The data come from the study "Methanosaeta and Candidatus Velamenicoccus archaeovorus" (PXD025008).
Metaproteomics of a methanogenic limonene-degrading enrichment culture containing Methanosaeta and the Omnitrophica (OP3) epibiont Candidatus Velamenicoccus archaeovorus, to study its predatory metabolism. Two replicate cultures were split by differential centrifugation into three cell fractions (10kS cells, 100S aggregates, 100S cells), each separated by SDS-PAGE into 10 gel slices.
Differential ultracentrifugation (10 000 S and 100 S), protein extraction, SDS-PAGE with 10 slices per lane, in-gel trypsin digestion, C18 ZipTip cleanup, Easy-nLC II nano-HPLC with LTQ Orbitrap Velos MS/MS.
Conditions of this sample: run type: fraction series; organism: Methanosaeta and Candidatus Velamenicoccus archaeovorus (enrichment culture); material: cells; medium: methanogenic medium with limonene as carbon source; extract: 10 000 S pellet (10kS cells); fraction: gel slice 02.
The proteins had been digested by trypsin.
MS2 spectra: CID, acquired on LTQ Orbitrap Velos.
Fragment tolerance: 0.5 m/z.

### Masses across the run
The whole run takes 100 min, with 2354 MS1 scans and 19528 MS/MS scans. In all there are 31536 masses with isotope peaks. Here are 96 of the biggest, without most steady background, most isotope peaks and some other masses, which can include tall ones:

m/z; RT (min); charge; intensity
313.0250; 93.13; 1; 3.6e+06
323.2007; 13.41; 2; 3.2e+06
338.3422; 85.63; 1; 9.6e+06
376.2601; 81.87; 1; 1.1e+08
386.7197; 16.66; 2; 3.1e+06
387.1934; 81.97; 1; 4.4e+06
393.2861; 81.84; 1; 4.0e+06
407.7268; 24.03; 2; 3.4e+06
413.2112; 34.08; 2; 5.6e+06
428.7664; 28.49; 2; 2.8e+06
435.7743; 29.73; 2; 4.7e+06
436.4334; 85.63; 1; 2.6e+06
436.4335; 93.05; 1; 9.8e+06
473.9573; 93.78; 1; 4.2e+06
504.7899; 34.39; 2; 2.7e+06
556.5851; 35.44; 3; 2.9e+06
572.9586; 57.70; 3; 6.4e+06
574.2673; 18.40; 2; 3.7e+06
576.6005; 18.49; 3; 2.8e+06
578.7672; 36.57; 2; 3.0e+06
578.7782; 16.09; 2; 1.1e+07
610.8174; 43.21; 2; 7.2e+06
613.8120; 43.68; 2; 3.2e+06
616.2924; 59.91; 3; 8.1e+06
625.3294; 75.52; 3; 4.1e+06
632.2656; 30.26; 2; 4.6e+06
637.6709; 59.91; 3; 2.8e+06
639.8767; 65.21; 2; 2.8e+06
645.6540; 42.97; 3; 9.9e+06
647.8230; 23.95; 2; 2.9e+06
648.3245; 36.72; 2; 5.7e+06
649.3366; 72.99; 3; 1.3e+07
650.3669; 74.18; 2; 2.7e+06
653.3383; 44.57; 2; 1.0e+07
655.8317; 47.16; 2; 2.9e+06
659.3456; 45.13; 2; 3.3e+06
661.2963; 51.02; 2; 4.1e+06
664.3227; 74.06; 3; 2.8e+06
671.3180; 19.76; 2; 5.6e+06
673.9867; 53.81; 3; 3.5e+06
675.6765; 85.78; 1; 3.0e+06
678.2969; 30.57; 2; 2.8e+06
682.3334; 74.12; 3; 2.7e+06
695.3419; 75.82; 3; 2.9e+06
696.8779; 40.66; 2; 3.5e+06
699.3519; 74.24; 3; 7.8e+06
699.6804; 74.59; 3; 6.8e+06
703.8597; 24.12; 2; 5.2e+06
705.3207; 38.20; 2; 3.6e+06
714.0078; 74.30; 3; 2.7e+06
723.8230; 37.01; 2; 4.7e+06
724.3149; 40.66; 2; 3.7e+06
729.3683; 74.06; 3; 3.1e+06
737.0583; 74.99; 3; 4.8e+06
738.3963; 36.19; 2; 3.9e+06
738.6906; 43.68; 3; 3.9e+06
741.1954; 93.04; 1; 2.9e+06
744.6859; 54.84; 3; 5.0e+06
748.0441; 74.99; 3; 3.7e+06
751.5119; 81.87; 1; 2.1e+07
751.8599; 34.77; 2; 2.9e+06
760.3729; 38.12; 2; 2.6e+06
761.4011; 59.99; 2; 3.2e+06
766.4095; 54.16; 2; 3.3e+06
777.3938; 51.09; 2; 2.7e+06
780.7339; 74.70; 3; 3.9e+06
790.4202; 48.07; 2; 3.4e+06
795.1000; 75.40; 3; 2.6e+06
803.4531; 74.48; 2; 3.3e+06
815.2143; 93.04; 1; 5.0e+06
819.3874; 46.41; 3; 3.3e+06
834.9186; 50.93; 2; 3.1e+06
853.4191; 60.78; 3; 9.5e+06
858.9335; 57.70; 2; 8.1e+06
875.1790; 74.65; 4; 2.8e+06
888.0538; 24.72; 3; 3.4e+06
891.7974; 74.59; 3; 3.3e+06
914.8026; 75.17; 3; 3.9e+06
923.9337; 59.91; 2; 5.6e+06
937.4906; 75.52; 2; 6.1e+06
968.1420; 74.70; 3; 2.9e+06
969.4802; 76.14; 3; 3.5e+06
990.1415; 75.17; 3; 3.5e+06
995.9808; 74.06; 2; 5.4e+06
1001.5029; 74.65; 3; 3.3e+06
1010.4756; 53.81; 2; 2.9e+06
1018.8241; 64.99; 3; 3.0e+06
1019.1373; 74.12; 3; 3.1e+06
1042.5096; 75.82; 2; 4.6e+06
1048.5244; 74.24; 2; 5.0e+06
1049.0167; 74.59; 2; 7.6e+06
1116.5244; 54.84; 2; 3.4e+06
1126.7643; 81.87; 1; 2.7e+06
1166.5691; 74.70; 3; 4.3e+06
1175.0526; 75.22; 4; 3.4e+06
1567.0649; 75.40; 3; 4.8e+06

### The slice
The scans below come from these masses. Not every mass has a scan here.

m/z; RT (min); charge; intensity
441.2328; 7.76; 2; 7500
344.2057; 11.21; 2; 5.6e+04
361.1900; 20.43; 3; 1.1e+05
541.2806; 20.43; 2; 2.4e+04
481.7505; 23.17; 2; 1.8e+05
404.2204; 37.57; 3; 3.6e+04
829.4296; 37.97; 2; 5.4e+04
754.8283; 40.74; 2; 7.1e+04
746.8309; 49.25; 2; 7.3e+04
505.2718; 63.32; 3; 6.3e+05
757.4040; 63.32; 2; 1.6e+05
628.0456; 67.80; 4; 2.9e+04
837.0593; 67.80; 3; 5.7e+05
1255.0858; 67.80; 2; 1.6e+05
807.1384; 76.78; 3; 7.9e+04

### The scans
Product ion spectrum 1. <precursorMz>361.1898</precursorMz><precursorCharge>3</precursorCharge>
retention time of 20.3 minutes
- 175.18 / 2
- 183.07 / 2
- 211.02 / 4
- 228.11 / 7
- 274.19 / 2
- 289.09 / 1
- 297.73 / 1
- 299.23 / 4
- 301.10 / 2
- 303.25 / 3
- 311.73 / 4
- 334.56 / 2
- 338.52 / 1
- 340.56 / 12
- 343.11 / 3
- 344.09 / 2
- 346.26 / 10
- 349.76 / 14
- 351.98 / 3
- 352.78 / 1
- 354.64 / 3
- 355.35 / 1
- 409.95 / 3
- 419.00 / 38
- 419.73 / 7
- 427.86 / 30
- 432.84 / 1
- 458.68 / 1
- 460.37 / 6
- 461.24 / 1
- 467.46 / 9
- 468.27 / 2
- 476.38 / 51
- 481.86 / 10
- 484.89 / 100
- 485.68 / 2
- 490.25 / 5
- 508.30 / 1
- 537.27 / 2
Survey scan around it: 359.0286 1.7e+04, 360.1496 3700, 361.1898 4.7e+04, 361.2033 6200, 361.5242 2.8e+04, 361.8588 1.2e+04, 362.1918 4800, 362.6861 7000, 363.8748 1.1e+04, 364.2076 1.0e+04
Assignments:
| m/z | ion |
|---|---|
| 460.37 | y3 +WVR |
| 299.23 | y4²⁺ +H |
| 427.86 | y6²⁺ +QE |
| 484.89 | y7²⁺ +N |
| 228.11 | b2 +LN |
| 311.73 | b5²⁺ +QEH |
| 211.02 | b2-NH3 |
| 461.24 | y3+i |
First choice: LNQEHWVR
Confidence: 0.98

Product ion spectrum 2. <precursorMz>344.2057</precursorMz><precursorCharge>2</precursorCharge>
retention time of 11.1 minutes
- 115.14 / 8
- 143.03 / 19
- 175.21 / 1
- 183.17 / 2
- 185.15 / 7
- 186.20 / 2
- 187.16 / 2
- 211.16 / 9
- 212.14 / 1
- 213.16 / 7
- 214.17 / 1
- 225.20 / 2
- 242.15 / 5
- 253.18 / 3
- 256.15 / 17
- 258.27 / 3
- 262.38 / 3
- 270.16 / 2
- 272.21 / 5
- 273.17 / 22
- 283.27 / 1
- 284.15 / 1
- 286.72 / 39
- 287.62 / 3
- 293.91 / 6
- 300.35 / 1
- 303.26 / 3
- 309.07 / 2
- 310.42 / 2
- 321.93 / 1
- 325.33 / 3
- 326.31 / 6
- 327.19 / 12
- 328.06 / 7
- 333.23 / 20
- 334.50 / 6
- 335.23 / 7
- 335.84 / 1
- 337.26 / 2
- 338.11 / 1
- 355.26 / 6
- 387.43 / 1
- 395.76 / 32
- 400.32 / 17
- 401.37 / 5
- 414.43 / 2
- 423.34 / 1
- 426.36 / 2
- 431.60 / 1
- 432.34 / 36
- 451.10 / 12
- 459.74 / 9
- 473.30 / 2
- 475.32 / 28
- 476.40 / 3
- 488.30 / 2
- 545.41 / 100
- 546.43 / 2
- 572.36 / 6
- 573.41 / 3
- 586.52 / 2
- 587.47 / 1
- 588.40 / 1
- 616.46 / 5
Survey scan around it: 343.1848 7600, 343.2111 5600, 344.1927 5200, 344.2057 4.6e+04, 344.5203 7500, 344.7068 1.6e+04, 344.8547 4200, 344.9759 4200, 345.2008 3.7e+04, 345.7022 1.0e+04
Assignments:
| m/z | ion |
|---|---|
| 333.23 | y3 +ADK |
| 432.34 | y4 +V |
| 545.41 | y5 +L |
| 273.17 | y5²⁺ |
| 616.46 | y6 +A |
| 143.03 | b2 +AA |
| 256.15 | b3 +L |
| 355.26 | b4 +V |
| 115.14 | a2 |
| 327.19 | a4 |
| 546.43 | y5+i |
First choice: AALVADK
Confidence: 0.99

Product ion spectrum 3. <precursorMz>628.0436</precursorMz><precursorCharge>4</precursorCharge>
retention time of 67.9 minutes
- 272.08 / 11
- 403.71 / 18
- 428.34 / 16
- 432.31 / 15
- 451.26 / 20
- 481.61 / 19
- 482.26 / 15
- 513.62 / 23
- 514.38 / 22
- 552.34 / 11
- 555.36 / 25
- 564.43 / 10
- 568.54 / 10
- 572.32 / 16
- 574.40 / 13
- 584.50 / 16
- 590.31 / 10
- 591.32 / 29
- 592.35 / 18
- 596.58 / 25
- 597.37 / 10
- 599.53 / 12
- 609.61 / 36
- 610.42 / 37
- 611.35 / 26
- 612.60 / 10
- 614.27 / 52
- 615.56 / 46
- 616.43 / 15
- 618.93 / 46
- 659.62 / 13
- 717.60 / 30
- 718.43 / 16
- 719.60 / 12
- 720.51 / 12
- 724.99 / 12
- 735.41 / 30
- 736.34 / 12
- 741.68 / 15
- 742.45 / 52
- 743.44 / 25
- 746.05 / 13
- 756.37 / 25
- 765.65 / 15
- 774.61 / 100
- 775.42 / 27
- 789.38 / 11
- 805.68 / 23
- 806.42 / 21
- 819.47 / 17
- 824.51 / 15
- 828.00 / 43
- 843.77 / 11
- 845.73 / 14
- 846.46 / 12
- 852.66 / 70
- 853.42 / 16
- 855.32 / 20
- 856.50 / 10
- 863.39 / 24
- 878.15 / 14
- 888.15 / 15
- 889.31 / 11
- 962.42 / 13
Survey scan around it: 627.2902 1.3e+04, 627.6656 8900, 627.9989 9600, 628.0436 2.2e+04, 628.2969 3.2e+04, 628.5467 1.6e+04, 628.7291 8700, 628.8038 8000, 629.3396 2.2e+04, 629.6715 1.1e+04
Assignments:
| m/z | ion |
|---|---|
| 451.26 | y3 +YIR |
| 614.27 | y4 +Y |
| 742.45 | y5 +Q |
| 855.32 | y6 +L |
| 717.60 | y11²⁺ |
| 774.61 | y12²⁺ +N |
| 852.66 | y14²⁺ +GV |
| 888.15 | y15²⁺ +A |
| 572.32 | b6 |
| 735.41 | b7 +Y |
| 806.42 | b8 +A |
| 863.39 | b9 +G |
| 962.42 | b10 +V |
| 828.00 | b16²⁺ |
| 789.38 | b8-NH3 |
| 736.34 | b7+i |
| 743.44 | y5+i |
| 856.50 | y6+i |
First choice: NADLSAYAGVNDGDQYLQYYIR
Confidence: 0.99

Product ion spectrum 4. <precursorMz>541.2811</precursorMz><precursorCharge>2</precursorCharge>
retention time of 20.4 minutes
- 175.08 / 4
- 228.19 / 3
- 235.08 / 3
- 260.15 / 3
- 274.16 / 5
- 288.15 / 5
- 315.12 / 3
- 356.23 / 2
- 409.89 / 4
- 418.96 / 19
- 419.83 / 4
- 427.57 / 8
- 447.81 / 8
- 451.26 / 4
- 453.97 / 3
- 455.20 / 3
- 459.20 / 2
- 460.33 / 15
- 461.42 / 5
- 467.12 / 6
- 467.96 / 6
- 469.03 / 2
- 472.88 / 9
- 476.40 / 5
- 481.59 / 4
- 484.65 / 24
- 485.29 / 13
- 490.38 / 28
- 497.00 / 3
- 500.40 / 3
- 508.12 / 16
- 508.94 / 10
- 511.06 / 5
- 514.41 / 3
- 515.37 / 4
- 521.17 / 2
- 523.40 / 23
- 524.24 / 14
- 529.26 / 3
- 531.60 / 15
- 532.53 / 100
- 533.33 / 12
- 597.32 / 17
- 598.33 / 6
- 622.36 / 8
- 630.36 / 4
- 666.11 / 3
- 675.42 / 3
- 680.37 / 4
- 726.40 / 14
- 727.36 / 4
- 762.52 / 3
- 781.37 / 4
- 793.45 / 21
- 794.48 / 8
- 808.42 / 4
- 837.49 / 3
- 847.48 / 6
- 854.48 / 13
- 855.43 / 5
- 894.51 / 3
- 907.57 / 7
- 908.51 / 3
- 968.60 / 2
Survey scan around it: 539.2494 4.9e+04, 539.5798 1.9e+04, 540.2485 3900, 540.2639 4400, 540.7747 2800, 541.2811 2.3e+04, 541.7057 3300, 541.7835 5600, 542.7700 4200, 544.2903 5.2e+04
The same neutral mass as scan 1, at another charge and at about the same time. Shared peaks include that scan's b2, y3 and y7²⁺.
Assignments:
| m/z | ion |
|---|---|
| 175.08 | y1 +R |
| 274.16 | y2 +V |
| 460.33 | y3 +W |
| 597.32 | y4 +H |
| 726.40 | y5 +E |
| 854.48 | y6 +Q |
| 968.60 | y7 +N |
| 484.65 | y7²⁺ |
| 228.19 | b2 +LN |
| 356.23 | b3 +Q |
| 485.29 | b4 +E |
| 622.36 | b5 +H |
| 808.42 | b6 +W |
| 907.57 | b7 +V |
| 837.49 | y6-NH3 |
| 418.96 | y6-H2O²⁺ |
| 532.53 | precursor-H2O²⁺ |
| 461.42 | y3+i |
| 598.33 | y4+i |
| 727.36 | y5+i |
| 855.43 | y6+i |
| 908.51 | b7+i |
First choice: LNQEHWVR
Confidence: 0.99

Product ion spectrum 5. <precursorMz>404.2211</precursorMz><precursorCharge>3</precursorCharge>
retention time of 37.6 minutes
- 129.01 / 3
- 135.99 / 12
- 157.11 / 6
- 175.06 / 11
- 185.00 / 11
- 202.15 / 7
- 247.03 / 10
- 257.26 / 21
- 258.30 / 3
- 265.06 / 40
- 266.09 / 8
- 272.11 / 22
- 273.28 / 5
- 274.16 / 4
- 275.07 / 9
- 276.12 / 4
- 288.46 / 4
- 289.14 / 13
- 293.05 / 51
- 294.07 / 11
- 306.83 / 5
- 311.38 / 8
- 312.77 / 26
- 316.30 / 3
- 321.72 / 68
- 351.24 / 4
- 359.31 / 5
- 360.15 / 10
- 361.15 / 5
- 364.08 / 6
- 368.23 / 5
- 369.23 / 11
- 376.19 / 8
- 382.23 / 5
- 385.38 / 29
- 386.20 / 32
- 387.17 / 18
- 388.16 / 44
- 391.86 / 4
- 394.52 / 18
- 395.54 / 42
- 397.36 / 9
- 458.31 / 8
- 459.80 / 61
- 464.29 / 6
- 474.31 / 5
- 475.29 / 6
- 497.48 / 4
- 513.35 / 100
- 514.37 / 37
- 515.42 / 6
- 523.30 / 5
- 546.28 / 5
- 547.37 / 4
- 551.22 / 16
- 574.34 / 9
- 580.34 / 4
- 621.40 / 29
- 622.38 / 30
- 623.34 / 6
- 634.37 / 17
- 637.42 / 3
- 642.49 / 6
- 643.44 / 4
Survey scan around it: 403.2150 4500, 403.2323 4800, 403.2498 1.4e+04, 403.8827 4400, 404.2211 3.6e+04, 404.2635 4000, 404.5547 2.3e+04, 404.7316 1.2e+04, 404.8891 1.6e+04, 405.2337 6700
Assignments:
| m/z | ion |
|---|---|
| 175.06 | y1 +R |
| 272.11 | y2 +P |
| 513.35 | y4 +LK |
| 257.26 | y4²⁺ |
| 642.49 | y5 +E |
| 321.72 | y5²⁺ |
| 459.80 | y7²⁺ +LY |
| 293.05 | b2 +EY |
| 312.77 | y5-H2O²⁺ |
| 275.07 | b2-H2O |
| 388.16 | b3-H2O |
| 551.22 | b4-H2O |
| 397.36 | b6-H2O²⁺ |
| 265.06 | a2 |
| 135.99 | imm(Y) |
| 514.37 | y4+i |
First choice: EYLYELKPR
Confidence: 0.55
Next best: something unlisted 0.45

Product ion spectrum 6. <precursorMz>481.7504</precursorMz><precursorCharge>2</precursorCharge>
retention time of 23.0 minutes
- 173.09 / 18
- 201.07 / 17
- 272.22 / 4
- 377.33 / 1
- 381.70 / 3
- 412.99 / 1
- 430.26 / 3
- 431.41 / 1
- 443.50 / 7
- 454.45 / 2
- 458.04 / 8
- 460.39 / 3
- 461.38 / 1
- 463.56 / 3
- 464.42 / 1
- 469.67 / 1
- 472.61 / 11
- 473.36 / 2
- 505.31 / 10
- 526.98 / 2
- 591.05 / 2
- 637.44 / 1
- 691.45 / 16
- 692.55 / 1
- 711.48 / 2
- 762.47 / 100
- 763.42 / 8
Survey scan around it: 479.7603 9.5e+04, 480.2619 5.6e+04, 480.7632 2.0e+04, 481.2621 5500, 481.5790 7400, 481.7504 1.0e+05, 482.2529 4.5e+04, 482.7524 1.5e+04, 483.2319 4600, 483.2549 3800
Assignments:
| m/z | ion |
|---|---|
| 377.33 | y3 +TEK |
| 505.31 | y5 +GA |
| 691.45 | y6 +W |
| 762.47 | y7 +A |
| 381.70 | y7²⁺ |
| 201.07 | b2 +TV |
| 272.22 | b3 +A |
| 458.04 | b4 +W |
| 173.09 | a2 |
| 472.61 | precursor-H2O²⁺ |
| 692.55 | y6+i |
| 763.42 | y7+i |
First choice: TVAWGATEK
Confidence: 0.99

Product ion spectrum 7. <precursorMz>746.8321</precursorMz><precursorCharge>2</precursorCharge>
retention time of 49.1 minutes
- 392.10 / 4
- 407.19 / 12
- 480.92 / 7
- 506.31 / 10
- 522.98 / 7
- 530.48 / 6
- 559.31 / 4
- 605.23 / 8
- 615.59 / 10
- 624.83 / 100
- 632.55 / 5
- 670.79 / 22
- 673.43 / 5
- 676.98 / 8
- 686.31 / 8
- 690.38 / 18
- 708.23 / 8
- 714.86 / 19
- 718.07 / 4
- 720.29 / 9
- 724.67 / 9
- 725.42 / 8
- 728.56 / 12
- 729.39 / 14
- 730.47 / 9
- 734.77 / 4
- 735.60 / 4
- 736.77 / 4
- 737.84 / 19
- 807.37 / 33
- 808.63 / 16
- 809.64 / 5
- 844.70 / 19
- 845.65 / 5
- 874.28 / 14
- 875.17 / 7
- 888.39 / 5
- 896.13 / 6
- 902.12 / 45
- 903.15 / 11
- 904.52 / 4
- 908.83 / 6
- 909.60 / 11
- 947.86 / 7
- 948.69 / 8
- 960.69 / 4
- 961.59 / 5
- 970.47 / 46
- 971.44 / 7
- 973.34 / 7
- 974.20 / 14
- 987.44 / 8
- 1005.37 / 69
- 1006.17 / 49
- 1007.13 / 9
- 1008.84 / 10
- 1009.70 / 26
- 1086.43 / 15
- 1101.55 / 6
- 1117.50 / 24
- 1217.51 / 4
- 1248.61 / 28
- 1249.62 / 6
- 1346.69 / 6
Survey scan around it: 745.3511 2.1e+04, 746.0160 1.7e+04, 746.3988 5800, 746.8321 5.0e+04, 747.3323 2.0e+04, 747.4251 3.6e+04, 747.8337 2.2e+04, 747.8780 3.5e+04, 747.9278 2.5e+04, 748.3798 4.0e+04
Assignments:
| m/z | ion |
|---|---|
| 407.19 | y3 +MEK |
| 506.31 | y4 +V |
| 605.23 | y5 +V |
| 720.29 | y6 +D |
| 807.37 | y7 +S |
| 970.47 | y8 +Y |
| 1117.50 | y9 +M[Oxidation] |
| 559.31 | y9²⁺ |
| 1248.61 | y10 +M |
| 624.83 | y10²⁺ |
| 690.38 | y11²⁺ +M |
| 686.31 | b5 |
| 888.39 | b7 +SD |
| 987.44 | b8 +V |
| 1086.43 | b9 +V |
| 1217.51 | b10 +M |
| 1346.69 | b11 +E |
| 737.84 | precursor-H2O²⁺ |
| 971.44 | y8+i |
| 1249.62 | y10+i |
First choice: LMMM[Oxidation]YSDVVMEK
Confidence: 0.80
Next best: LMM[Oxidation]MYSDVVMEK 0.20
The peaks do not settle the modification site.

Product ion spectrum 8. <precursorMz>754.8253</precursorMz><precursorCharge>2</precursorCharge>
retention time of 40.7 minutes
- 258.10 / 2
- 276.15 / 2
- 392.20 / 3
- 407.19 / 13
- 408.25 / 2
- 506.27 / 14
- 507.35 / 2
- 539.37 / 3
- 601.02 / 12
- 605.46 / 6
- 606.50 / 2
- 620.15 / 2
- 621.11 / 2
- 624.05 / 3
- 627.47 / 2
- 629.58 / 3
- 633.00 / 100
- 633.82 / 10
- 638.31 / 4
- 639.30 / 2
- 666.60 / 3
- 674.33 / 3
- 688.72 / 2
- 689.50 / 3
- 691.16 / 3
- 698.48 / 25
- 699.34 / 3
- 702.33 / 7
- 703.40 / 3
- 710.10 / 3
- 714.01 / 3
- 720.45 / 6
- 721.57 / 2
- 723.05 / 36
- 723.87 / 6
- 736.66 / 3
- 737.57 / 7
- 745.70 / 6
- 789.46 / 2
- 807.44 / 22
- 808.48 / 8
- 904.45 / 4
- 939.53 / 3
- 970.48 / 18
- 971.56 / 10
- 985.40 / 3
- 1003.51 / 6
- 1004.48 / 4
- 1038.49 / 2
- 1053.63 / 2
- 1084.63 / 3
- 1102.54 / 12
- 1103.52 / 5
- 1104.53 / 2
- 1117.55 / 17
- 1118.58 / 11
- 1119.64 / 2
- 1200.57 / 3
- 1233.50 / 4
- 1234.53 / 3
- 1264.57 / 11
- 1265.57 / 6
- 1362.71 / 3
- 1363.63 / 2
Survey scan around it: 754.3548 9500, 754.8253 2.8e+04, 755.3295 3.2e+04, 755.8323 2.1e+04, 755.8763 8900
Assignments:
| m/z | ion |
|---|---|
| 276.15 | y2 +EK |
| 407.19 | y3 +M |
| 506.27 | y4 +V |
| 605.46 | y5 +V |
| 720.45 | y6 +D |
| 807.44 | y7 +S |
| 970.48 | y8 +Y |
| 1117.55 | y9 +M[Oxidation] |
| 1264.57 | y10 +M[Oxidation] |
| 633.00 | y10²⁺ |
| 698.48 | y11²⁺ +M |
| 392.20 | b3 +LMM[Oxidation] |
| 539.37 | b4 +M[Oxidation] |
| 702.33 | b5 +Y |
| 904.45 | b7 +SD |
| 1003.51 | b8 +V |
| 1102.54 | b9 +V |
| 1233.50 | b10 +M |
| 1362.71 | b11 +E |
| 985.40 | b8-H2O |
| 1084.63 | b9-H2O |
| 674.33 | a5 |
| 408.25 | y3+i |
| 507.35 | y4+i |
| 606.50 | y5+i |
| 721.57 | y6+i |
| 808.48 | y7+i |
| 971.56 | y8+i |
| 1004.48 | b8+i |
| 1103.52 | b9+i |
| 1118.58 | y9+i |
| 1234.53 | b10+i |
| 1265.57 | y10+i |
| 1363.63 | b11+i |
First choice: LMM[Oxidation]M[Oxidation]YSDVVMEK
Confidence: 0.99

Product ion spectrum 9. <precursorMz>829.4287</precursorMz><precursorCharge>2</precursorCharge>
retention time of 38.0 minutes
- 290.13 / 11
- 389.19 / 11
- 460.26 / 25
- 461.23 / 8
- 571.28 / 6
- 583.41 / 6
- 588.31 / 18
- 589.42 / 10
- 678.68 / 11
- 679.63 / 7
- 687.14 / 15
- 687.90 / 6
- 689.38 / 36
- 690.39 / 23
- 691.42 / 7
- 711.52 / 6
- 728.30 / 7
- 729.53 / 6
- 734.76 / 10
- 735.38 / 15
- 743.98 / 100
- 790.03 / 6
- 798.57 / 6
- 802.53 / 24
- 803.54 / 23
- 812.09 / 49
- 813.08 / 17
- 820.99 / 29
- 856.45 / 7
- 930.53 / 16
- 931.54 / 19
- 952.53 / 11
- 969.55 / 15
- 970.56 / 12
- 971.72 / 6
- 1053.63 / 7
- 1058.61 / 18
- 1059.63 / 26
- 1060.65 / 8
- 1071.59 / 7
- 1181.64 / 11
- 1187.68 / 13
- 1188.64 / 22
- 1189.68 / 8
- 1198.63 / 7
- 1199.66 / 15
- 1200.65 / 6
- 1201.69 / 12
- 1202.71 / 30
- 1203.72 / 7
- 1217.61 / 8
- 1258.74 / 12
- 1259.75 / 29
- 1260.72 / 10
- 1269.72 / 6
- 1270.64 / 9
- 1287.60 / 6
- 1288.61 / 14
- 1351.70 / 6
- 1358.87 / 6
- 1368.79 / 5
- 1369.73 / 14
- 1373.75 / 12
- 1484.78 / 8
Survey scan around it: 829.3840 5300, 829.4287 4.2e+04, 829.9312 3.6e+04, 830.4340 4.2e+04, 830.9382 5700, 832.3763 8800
Assignments:
| m/z | ion |
|---|---|
| 290.13 | y2 +DR |
| 389.19 | y3 +V |
| 460.26 | y4 +A |
| 588.31 | y5 +Q |
| 689.38 | y6 +T |
| 802.53 | y7 +L |
| 930.53 | y8 +Q |
| 1058.61 | y9 +Q |
| 1187.68 | y10 +E |
| 687.14 | y12²⁺ +GQ |
| 728.30 | b7 |
| 856.45 | b8 +Q |
| 969.55 | b9 +L |
| 1198.63 | b11 +TQ |
| 1269.72 | b12 +A |
| 1368.79 | b13 +V |
| 571.28 | y5-NH3 |
| 583.41 | b6-NH3 |
| 952.53 | b9-NH3 |
| 1053.63 | b10-NH3 |
| 1181.64 | b11-NH3 |
| 1351.70 | b13-NH3 |
| 461.23 | y4+i |
First choice: TALGQEQQLTQAVDR
Confidence: 0.99

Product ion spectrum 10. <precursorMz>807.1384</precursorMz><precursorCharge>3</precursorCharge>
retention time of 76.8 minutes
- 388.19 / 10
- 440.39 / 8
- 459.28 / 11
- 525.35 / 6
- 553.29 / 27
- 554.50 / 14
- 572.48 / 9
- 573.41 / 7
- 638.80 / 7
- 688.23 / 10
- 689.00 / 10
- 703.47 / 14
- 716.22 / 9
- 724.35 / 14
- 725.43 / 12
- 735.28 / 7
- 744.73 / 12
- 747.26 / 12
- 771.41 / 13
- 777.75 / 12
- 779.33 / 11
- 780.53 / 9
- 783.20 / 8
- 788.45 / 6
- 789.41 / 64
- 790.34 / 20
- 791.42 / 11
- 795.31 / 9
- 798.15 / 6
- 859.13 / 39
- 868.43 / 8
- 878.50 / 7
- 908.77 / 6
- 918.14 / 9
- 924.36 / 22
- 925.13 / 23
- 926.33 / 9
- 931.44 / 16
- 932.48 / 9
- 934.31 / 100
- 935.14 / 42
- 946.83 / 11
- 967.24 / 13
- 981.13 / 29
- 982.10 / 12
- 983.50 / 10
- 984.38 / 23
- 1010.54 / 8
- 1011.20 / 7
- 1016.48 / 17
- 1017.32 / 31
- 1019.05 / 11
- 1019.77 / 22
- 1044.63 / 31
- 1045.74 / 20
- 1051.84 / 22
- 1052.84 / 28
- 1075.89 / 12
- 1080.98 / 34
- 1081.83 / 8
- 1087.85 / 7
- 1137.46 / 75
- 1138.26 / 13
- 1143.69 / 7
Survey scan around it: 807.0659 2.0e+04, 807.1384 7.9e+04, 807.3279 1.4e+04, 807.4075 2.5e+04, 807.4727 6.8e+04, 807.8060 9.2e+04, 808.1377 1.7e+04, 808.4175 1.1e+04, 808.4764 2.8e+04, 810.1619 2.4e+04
Assignments:
| m/z | ion |
|---|---|
| 388.19 | y4 |
| 459.28 | y5 +A |
| 703.47 | y7 +ML |
| 931.44 | y9 +DL |
| 1044.63 | y10 +L |
| 1143.69 | y11 +V |
| 771.41 | y15²⁺ |
| 934.31 | y18²⁺ +PDI |
| 983.50 | y19²⁺ +V |
| 1019.05 | y20²⁺ +A |
| 1075.89 | y21²⁺ +I |
| 553.29 | b6 |
| 878.50 | b9 +PDI |
| 638.80 | b13²⁺ |
| 859.13 | b17²⁺ |
| 981.13 | b19²⁺ +ML |
| 1016.48 | b20²⁺ +A |
| 1080.98 | b22²⁺ +AG |
| 1137.46 | b23²⁺ +I |
| 525.35 | a6 |
| 572.48 | y6 or y11²⁺ |
| 932.48 | y9+i |
| 1045.74 | y10+i |
First choice: IGVIAVPDIAAQQVLDLMLAAGIK
Confidence: 0.99

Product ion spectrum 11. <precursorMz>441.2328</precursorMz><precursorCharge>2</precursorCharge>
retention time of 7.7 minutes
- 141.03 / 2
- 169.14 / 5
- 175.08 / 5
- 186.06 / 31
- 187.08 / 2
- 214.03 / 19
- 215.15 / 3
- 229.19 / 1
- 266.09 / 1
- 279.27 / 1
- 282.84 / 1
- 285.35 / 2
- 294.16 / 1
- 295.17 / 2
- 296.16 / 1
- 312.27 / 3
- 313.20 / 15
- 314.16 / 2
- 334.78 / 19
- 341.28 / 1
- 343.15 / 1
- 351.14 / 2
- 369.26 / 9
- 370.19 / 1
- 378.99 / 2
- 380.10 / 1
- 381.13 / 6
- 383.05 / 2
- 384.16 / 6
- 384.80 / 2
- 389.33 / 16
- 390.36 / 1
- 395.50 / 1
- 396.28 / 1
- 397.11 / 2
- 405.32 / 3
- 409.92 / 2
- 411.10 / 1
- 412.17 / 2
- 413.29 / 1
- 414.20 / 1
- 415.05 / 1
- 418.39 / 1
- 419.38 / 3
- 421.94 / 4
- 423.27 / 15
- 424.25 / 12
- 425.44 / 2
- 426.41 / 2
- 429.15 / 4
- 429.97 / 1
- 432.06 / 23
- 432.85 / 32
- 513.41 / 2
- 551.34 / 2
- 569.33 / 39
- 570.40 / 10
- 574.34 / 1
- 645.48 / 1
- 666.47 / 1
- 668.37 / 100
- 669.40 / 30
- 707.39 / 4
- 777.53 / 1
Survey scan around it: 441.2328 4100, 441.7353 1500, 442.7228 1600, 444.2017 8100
Assignments:
| m/z | ion |
|---|---|
| 175.08 | y1 +R |
| 312.27 | y2 +H |
| 369.26 | y3 +G |
| 569.33 | y5 +EA |
| 668.37 | y6 +V |
| 334.78 | y6²⁺ |
| 384.16 | y7²⁺ +V |
| 214.03 | b2 +NV |
| 313.20 | b3 +V |
| 707.39 | b7 |
| 423.27 | y4-NH3 |
| 551.34 | y5-H2O |
| 186.06 | a2 |
| 432.06 | precursor-H2O²⁺ |
| 370.19 | y3+i |
| 669.40 | y6+i |
First choice: NVVEAGHR
Confidence: 0.99

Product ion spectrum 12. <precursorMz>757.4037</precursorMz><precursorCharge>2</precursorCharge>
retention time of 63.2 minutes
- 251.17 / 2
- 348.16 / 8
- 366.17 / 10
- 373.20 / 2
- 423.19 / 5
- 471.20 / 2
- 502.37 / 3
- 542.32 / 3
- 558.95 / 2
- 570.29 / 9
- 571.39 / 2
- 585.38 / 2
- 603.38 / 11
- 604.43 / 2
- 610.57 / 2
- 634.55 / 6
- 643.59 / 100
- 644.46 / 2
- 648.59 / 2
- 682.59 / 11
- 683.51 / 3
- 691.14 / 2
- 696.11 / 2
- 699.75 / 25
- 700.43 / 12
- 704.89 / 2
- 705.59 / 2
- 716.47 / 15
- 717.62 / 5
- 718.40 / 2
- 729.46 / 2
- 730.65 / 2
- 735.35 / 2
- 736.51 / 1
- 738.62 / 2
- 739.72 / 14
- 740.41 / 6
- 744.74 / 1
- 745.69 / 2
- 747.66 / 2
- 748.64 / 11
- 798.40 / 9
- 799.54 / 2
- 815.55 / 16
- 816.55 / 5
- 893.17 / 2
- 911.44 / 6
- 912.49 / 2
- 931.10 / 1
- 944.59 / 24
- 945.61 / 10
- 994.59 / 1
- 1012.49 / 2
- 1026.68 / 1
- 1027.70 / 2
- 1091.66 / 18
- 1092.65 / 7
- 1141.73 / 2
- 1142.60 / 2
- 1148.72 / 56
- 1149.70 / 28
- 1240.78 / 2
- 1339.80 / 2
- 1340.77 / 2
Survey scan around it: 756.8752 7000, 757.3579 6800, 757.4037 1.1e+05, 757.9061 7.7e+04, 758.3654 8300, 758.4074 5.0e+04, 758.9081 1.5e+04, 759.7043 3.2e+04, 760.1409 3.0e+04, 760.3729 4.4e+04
Assignments:
| m/z | ion |
|---|---|
| 373.20 | y3 +VVR |
| 502.37 | y4 +E |
| 603.38 | y5 +T |
| 716.47 | y6 +I |
| 815.55 | y7 +V |
| 944.59 | y8 +E |
| 1091.66 | y9 +F |
| 1148.72 | y10 +G |
| 643.59 | y11²⁺ +H |
| 699.75 | y12²⁺ +L |
| 366.17 | b3 +DLH |
| 423.19 | b4 +G |
| 570.29 | b5 +F |
| 798.40 | b7 +EV |
| 911.44 | b8 +I |
| 1012.49 | b9 +T |
| 1141.73 | b10 +E |
| 585.38 | y5-H2O |
| 634.55 | y11-H2O²⁺ |
| 348.16 | b3-H2O |
| 542.32 | a5 |
| 748.64 | precursor-H2O²⁺ |
| 571.39 | b5+i |
| 604.43 | y5+i |
| 717.62 | y6+i |
| 799.54 | b7+i |
| 816.55 | y7+i |
| 912.49 | b8+i |
| 945.61 | y8+i |
| 1092.65 | y9+i |
| 1149.70 | y10+i |
First choice: DLHGFEVITEVVR
Confidence: 0.99

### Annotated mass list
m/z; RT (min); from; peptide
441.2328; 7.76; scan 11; NVVEAGHR
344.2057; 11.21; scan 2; AALVADK
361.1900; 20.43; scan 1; LNQEHWVR
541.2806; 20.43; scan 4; LNQEHWVR
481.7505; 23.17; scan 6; TVAWGATEK
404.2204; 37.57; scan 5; EYLYELKPR (uncertain)
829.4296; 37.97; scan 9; TALGQEQQLTQAVDR
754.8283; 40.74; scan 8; LMM[Oxidation]M[Oxidation]YSDVVMEK
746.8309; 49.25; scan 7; LMMM[Oxidation]YSDVVMEK (site uncertain)
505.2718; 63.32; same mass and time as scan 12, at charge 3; DLHGFEVITEVVR
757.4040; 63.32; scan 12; DLHGFEVITEVVR
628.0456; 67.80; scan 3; NADLSAYAGVNDGDQYLQYYIR
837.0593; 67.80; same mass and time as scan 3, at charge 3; NADLSAYAGVNDGDQYLQYYIR
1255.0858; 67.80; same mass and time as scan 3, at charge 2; NADLSAYAGVNDGDQYLQYYIR
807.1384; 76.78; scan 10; IGVIAVPDIAAQQVLDLMLAAGIK